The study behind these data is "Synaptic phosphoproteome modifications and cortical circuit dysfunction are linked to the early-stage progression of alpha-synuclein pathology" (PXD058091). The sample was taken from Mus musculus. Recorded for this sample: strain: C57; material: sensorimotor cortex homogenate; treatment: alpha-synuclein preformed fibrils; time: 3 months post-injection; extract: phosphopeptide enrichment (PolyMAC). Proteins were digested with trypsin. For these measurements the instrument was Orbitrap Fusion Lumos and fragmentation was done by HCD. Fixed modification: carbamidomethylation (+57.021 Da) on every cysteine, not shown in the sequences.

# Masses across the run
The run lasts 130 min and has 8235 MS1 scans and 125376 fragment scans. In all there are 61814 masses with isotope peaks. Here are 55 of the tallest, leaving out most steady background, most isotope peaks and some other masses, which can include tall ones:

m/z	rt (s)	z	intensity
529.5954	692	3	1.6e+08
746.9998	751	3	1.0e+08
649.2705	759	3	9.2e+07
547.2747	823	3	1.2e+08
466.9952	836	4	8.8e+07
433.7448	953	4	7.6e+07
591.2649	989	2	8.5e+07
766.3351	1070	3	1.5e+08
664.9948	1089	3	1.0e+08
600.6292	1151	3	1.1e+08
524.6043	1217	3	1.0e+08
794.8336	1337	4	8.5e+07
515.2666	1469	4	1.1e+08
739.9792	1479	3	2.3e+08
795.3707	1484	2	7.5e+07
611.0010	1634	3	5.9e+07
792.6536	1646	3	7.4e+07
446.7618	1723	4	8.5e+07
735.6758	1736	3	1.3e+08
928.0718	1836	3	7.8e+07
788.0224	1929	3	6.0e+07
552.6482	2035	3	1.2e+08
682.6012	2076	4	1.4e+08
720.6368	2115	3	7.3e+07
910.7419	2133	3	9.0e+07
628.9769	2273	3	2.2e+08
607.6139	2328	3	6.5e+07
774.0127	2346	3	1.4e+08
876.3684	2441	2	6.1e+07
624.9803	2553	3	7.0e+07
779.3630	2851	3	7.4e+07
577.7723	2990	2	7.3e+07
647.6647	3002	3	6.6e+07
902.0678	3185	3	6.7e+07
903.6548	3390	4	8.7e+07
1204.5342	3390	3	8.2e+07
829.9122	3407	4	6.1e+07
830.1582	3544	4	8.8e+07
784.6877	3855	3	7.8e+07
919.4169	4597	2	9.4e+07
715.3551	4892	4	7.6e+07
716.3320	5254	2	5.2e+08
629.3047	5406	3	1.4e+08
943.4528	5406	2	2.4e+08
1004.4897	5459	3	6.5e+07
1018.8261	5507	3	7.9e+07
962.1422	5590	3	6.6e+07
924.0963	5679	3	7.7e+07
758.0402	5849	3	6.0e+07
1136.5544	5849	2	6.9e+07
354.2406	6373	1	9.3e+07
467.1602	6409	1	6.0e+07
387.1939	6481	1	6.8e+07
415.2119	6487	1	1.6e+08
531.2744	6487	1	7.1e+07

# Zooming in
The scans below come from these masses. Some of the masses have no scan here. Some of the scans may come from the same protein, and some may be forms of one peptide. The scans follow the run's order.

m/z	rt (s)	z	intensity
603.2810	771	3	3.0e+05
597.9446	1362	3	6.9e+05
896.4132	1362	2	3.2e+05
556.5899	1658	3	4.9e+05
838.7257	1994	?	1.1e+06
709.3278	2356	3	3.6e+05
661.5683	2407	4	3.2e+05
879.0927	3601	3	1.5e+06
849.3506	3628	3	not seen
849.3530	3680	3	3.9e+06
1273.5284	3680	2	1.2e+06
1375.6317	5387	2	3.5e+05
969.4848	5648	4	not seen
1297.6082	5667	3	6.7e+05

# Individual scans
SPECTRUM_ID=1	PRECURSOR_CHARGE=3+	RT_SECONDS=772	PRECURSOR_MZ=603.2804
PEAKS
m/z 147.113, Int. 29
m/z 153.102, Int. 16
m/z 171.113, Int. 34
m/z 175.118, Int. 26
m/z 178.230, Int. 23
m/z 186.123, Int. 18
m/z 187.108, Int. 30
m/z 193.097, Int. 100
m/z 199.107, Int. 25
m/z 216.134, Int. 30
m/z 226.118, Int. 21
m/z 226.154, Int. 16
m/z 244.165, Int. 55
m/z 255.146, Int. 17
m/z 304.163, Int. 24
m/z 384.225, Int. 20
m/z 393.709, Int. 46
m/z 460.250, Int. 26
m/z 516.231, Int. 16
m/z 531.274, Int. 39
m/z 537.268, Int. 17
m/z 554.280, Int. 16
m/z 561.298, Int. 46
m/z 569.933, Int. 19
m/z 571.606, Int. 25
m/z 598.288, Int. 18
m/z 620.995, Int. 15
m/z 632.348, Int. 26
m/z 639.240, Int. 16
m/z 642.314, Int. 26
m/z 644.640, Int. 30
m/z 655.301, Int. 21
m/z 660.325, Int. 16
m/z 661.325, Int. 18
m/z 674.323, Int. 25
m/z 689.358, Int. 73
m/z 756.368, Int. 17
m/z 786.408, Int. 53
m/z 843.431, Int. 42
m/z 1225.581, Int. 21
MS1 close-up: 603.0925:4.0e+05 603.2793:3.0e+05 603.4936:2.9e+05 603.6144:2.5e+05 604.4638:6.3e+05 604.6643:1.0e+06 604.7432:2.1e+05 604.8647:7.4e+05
Possible peptides:
1. TPASKS(ph)PSEGPGATTSPR - moderate
2. TPASKSPS(ph)EGPGATTSPR - very weak
3. TPAS(ph)KSPSEGPGATTSPR - very weak
Assignments (first sequence): 171.11 -> a2; 175.12 -> y1; 199.11 -> b2; 226.12 -> int PGA; 255.15 -> y2-NH3; 384.23 -> int PASK; 393.71 -> y8^2+; 460.25 -> y4; 561.30 -> y5; 689.36 -> y7; 756.37 -> y16-H3PO4^2+; 786.41 -> y8; 843.43 -> y9; 1225.58 -> y13-H3PO4

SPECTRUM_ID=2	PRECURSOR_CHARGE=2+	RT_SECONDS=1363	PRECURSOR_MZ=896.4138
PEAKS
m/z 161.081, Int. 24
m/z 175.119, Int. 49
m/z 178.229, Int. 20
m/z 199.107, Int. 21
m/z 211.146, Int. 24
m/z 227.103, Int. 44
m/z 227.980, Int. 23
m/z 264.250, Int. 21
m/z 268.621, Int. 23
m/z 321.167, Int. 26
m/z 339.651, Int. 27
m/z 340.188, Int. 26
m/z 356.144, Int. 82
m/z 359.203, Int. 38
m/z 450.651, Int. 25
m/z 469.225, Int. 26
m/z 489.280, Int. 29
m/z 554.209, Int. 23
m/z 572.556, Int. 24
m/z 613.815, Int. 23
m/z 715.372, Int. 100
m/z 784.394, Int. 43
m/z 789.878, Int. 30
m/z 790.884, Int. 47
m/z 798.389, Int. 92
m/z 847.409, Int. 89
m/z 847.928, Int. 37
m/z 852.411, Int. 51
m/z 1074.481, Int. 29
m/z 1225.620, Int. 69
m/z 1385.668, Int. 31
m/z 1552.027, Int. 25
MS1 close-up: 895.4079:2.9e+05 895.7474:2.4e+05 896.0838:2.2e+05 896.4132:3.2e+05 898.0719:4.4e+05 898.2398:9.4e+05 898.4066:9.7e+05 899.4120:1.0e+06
Possible peptides:
1. IPEEPTDKS(ph)PETVNR - very strong
Assignments: 175.12 -> y1; 199.11 -> int PT; 211.15 -> b2; 227.10 -> int PE; 340.19 -> b3; 356.14 -> int PEE; 469.23 -> b4; 489.28 -> y4; 715.37 -> y6; 784.39 -> y7-H3PO4; 790.88 -> y14-H3PO4^2+; 1225.62 -> y11-H3PO4

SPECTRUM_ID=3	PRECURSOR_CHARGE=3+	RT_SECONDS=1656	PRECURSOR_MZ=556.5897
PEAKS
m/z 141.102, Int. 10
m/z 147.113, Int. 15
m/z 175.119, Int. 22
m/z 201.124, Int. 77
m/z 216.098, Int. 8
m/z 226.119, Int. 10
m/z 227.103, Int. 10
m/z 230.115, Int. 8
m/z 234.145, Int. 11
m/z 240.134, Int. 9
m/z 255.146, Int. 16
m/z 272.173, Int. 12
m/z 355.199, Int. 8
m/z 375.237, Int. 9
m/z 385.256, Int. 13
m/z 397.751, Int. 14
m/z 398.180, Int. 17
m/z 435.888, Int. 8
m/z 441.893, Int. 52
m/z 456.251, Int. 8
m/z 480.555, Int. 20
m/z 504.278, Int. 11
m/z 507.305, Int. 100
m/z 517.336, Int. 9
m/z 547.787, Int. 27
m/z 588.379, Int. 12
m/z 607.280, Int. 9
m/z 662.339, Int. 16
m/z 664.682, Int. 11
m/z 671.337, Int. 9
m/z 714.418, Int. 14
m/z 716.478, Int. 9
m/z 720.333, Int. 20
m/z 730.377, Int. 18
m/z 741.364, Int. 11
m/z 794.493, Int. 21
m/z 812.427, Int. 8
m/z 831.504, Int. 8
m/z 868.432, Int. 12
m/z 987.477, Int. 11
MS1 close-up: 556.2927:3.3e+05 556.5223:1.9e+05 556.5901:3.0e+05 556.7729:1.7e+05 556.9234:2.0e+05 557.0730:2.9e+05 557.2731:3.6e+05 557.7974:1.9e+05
Possible peptides:
1. DIPEKTSS(ph)PEESIR - moderate
2. DIPEKTS(ph)SPEESIR - very weak
3. DIPEKT(ph)SSPEESIR - very weak
Assignments (first sequence): 175.12 -> y1; 201.12 -> a2; 355.20 -> int PEK; 375.24 -> y3; 456.25 -> int PEKT; 480.56 -> y12^3+; 504.28 -> y4; 607.28 -> y10^2+; 671.34 -> y12-H3PO4^2+; 720.33 -> y12^2+; 730.38 -> y6; 987.48 -> y9-H3PO4

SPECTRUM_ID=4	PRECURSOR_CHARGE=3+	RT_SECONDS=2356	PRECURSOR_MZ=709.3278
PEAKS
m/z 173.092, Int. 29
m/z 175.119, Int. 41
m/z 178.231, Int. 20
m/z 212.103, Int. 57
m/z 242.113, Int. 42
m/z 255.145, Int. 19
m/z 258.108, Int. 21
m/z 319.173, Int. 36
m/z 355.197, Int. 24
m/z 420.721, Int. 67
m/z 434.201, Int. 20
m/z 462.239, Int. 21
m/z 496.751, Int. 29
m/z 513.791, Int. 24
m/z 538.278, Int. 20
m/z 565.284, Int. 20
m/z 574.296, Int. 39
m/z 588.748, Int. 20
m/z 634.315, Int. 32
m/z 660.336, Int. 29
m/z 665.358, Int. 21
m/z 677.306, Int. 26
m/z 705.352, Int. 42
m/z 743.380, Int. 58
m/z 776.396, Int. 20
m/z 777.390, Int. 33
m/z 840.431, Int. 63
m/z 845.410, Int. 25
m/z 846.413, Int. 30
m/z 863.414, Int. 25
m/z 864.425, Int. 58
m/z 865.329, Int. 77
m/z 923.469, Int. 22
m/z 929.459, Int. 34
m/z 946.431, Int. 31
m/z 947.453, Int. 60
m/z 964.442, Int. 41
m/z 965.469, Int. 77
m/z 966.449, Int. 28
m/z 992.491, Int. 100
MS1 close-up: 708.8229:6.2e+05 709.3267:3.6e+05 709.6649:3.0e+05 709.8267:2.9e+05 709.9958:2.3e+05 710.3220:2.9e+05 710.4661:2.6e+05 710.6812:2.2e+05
Possible peptides:
1. AGTDALLSTSTST(ph)PPQQNTR - weak
Assignments: 175.12 -> y1; 212.10 -> b3-H2O; 420.72 -> y7^2+; 462.24 -> y8-H3PO4^2+; 743.38 -> y6; 840.43 -> y7; 923.47 -> y8-H3PO4

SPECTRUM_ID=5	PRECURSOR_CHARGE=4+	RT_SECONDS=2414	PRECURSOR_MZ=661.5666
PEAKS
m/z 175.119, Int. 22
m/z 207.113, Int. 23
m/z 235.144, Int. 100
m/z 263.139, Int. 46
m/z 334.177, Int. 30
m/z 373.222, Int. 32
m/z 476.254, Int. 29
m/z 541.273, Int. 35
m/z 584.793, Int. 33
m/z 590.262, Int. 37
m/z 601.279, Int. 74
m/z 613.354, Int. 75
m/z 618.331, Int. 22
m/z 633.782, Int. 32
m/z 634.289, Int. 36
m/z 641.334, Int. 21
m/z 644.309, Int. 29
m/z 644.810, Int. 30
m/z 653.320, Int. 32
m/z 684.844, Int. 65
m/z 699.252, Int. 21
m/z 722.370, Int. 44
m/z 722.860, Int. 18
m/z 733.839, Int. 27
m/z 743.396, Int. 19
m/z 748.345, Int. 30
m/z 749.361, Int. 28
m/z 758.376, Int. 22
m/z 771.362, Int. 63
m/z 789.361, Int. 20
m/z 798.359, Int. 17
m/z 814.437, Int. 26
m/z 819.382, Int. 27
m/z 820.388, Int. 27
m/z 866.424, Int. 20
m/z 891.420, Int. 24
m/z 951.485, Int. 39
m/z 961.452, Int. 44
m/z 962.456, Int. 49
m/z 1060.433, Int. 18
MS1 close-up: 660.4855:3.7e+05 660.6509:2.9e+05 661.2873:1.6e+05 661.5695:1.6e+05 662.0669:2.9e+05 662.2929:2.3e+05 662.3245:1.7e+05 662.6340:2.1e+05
Possible peptides:
1. RKLEESASFESLSPSSRPDS(ph)PTR - moderate
2. RKLEESASFESLSPSS(ph)RPDSPTR - very weak
3. RKLEESASFESLSPS(ph)SRPDSPTR - very weak
Assignments (first sequence): 175.12 -> y1; 373.22 -> y3; 541.27 -> y10-H3PO4^2+; 584.79 -> y11-H3PO4^2+; 590.26 -> y10^2+; 633.78 -> y11^2+; 634.29 -> y17^3+; 641.33 -> y12-H3PO4^2+; 684.84 -> y13-H3PO4^2+; 733.84 -> y13^2+; 743.40 -> b6; 749.36 -> y14-H3PO4^2+; 789.36 -> y14-H2O^2+; 798.36 -> y14^2+; 814.44 -> b7; 866.42 -> y16-H3PO4^2+

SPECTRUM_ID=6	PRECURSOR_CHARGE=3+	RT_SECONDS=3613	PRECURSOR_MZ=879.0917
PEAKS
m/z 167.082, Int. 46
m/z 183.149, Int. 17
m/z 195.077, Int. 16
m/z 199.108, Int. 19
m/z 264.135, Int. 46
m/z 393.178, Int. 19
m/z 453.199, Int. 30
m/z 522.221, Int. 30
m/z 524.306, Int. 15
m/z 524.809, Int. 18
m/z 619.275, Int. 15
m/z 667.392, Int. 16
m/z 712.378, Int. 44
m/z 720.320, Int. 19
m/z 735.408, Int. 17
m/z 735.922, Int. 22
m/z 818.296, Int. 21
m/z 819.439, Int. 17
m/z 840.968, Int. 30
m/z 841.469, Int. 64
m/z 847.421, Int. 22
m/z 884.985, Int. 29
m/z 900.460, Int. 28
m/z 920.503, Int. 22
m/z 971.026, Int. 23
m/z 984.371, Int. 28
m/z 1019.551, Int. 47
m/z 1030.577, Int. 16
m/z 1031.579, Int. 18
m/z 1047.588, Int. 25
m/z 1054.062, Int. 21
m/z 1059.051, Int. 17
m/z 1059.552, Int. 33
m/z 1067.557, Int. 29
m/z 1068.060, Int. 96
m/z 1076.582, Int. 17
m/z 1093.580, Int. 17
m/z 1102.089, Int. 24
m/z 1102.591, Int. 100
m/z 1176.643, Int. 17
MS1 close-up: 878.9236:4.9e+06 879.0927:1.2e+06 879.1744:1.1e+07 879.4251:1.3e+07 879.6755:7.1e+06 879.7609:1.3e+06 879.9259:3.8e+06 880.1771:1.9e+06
Possible peptides:
1. SGAQTPKS(ph)PPEHYVQETPLVFSR - very weak
2. SGAQT(ph)PKSPPEHYVQETPLVFSR - very weak
3. S(ph)GAQTPKSPPEHYVQETPLVFSR - very weak
4. SGAQTPKSPPEHY(ph)VQETPLVFSR - very weak
Assignments (first sequence): 1059.55 -> y9-NH3; 1076.58 -> y9

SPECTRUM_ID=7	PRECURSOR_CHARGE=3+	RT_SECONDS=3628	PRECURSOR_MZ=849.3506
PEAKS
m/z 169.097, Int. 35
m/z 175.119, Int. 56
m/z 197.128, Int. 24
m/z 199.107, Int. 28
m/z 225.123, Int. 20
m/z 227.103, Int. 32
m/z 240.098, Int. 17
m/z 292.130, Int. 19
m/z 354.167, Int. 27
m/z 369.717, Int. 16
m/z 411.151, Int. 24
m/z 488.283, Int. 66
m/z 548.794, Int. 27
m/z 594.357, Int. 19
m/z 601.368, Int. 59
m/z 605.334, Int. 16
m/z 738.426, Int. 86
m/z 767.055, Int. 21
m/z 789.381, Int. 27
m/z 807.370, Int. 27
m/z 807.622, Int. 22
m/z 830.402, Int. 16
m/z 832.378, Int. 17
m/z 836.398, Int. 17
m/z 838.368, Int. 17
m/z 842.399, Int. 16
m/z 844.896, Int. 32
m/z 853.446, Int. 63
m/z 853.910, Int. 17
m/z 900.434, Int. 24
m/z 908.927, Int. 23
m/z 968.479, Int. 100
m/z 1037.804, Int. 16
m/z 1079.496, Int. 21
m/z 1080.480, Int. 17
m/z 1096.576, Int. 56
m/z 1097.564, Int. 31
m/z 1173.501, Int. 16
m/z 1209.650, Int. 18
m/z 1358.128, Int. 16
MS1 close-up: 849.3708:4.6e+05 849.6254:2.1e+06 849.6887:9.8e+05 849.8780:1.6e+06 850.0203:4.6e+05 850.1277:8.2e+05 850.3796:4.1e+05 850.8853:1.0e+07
Possible peptides:
1. KVAELEEEQSQGS(ph)SSYS(ph)DWVK - very weak
2. KVAELEEEQSQGSS(ph)SYS(ph)DWVK - very weak
3. KVAELEEEQS(ph)QGSSSYS(ph)DWVK - very weak
4. KVAELEEEQSQGSSS(ph)YS(ph)DWVK - very weak
Assignments (first sequence): no assignments

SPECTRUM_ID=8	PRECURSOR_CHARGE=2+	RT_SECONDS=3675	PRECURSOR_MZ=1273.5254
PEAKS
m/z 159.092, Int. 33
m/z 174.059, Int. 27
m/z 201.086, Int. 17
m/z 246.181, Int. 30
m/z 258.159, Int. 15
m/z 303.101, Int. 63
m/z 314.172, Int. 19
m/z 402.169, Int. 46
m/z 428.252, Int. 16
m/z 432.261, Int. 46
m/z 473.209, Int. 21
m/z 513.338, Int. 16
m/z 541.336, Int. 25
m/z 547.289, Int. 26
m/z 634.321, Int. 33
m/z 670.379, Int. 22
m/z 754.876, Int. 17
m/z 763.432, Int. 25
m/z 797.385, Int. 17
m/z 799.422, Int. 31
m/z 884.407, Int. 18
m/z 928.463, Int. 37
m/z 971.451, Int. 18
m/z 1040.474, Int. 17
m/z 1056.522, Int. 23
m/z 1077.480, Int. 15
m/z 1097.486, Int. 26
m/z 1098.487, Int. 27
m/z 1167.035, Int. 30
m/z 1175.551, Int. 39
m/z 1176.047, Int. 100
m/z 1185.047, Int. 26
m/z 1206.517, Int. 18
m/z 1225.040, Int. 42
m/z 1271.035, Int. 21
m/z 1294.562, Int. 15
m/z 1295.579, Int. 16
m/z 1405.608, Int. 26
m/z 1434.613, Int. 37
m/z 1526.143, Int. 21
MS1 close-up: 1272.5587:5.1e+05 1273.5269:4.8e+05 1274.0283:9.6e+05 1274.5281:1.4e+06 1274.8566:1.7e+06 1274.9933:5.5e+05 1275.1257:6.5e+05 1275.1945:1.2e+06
Possible peptides:
1. KVAELEEEQS(ph)QGS(ph)SSYSDWVK - strong
2. KVAELEEEQS(ph)QGSS(ph)SYSDWVK - very weak
Assignments (first sequence): 159.09 -> immonium W; 246.18 -> y2; 314.17 -> int AEL; 428.25 -> b4; 432.26 -> y3; 513.34 -> a5; 541.34 -> b5; 547.29 -> y4; 634.32 -> y5; 670.38 -> b6; 797.39 -> y6; 799.42 -> b7; 928.46 -> b8; 971.45 -> y8; 1040.47 -> y9-H3PO4; 1056.52 -> b9; 1097.49 -> y10-H3PO4; 1098.49 -> y10-H3PO4 13C

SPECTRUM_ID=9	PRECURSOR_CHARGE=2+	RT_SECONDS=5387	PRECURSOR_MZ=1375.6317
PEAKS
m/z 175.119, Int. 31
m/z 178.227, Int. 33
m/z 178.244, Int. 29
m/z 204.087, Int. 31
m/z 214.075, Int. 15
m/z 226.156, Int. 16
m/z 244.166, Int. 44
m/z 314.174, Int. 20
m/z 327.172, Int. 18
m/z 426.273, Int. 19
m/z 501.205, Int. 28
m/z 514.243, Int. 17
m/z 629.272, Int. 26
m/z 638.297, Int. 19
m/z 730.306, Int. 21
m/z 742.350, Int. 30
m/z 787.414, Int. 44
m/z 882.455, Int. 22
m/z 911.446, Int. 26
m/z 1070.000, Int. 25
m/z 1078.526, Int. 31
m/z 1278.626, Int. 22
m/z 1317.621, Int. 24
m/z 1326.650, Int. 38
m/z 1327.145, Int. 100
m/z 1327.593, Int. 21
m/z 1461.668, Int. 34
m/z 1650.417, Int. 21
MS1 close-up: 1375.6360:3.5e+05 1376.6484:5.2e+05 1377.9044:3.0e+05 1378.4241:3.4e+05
Possible peptides:
1. ALEAELDAQHLSETFDNIDNLS(ph)PK - strong
Assignments: 226.16 -> y2-H2O; 244.17 -> y2; 314.17 -> b3; 426.27 -> y4-H3PO4; 514.24 -> b5; 638.30 -> y5; 742.35 -> b7; 882.46 -> y8-H3PO4; 1078.53 -> b10; 1278.63 -> b12; 1326.65 -> parent-H3PO4^2+; 1327.15 -> parent-H3PO4^2+ 13C; 1461.67 -> y13-H3PO4

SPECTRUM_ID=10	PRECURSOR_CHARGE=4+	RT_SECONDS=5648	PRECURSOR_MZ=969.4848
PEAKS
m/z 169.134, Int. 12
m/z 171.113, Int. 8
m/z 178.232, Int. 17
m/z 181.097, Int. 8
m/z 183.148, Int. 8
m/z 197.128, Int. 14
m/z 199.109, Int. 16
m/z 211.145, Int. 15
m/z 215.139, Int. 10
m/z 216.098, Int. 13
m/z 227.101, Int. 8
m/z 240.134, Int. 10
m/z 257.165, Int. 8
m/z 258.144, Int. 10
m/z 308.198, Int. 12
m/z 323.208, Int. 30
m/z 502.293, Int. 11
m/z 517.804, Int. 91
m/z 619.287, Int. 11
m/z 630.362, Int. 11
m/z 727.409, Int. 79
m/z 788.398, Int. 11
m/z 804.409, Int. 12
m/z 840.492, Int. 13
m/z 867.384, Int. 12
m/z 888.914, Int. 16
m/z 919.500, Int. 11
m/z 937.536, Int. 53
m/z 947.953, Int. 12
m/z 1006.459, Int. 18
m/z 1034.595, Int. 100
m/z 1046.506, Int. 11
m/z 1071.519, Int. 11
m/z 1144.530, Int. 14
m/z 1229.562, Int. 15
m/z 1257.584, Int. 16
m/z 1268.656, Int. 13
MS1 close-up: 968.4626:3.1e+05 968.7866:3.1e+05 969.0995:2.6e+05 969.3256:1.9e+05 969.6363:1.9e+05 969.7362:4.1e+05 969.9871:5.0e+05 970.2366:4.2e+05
Possible peptides:
1. FTSSQTQSPTPPKPPS(ph)PSFELGLSNFPPLPGAAGNLK at M+1 - very weak
2. FTSSQTQSPT(ph)PPKPPSPSFELGLSNFPPLPGAAGNLK at M+1 - very weak
3. FTSSQTQSPTPPKPPSPSFELGLS(ph)NFPPLPGAAGNLK at M+1 - very weak
Assignments (first sequence): 171.11 -> int LG; 181.10 -> int PT-H2O; 183.15 -> int PL-CO; 199.11 -> int PT; 211.15 -> int PL; 216.10 -> int SQ; 240.13 -> int GLS-H2O; 258.14 -> int GLS; 308.20 -> int PPL; 323.21 -> int PPK; 502.29 -> y5; 517.80 -> y11^2+; 630.36 -> y7; 727.41 -> y8; 840.49 -> y9; 867.38 -> b8; 937.54 -> y10; 1034.60 -> y11; 1144.53 -> b11-H2O

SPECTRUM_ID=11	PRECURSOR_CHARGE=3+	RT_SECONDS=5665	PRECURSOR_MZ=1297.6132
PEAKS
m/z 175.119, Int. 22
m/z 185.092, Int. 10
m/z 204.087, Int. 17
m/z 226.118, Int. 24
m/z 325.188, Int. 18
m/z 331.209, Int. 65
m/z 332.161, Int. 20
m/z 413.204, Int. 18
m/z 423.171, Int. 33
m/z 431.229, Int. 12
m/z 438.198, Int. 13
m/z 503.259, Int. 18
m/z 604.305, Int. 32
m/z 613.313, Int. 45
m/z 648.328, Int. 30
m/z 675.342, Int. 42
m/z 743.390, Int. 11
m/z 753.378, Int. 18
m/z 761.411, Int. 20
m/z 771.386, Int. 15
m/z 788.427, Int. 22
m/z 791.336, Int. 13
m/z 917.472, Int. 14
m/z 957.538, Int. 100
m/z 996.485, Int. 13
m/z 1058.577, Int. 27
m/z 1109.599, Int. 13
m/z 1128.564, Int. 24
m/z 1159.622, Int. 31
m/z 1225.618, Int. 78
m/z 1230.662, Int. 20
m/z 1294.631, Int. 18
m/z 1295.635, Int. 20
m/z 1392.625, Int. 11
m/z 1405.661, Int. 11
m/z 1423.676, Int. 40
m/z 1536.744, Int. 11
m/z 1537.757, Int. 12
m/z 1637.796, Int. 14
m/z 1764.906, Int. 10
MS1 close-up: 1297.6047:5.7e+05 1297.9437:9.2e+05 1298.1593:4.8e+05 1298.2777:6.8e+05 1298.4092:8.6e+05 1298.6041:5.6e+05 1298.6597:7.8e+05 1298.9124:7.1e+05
Possible peptides:
1. VYCVEGTPINFSTATSLSDLTIES(ph)PPNELATGDGVR - strong
Assignments: 175.12 -> y1; 325.19 -> int PIN; 331.21 -> y3; 423.17 -> b3; 438.20 -> int PPNE; 503.26 -> y5; 604.31 -> y6; 613.31 -> y12^2+; 675.34 -> y7; 788.43 -> y8; 791.34 -> b7-H2O; 917.47 -> y9; 1128.56 -> y11; 1225.62 -> y12; 1294.63 -> y13-H3PO4; 1295.64 -> y13-H3PO4 13C; 1392.63 -> y13; 1423.68 -> y14-H3PO4

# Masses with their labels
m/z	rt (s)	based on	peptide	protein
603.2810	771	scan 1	TPASKS(ph)PSEGPGATTSPR (site uncertain)	Apc
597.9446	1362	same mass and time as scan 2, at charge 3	IPEEPTDKS(ph)PETVNR	Mlip
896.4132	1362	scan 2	IPEEPTDKS(ph)PETVNR	Mlip
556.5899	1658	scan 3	DIPEKTSS(ph)PEESIR (site uncertain)	Tln2
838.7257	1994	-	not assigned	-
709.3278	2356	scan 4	AGTDALLSTSTST(ph)PPQQNTR (uncertain)	Ttbk1, if the peptide is right
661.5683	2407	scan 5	RKLEESASFESLSPSSRPDS(ph)PTR (site uncertain)	Apc
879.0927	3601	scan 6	SGAQTPKS(ph)PPEHYVQETPLVFSR (only a guess)	Apc, if the peptide is right
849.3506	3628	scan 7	KVAELEEEQSQGS(ph)SSYS(ph)DWVK (only a guess)	Map1a, if the peptide is right
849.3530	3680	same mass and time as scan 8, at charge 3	KVAELEEEQS(ph)QGS(ph)SSYSDWVK (site uncertain)	Map1a
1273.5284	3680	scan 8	KVAELEEEQS(ph)QGS(ph)SSYSDWVK (site uncertain)	Map1a
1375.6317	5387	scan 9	ALEAELDAQHLSETFDNIDNLS(ph)PK	Apc
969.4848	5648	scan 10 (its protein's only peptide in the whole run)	FTSSQTQSPTPPKPPS(ph)PSFELGLSNFPPLPGAAGNLK at M+1 (only a guess)	Larp4b, if the peptide is right (rests on one peptide)
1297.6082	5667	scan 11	VYCVEGTPINFSTATSLSDLTIES(ph)PPNELATGDGVR	Apc

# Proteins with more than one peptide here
- Scans 1, 5, 9 and 11: 4 peptides of Adenomatous polyposis coli protein (Apc, Q61315). These scans cover residues 757-780, 1639-1674, 2255-2272 and 2454-2476 of its 2845 residues. Scan 6 may belong here too.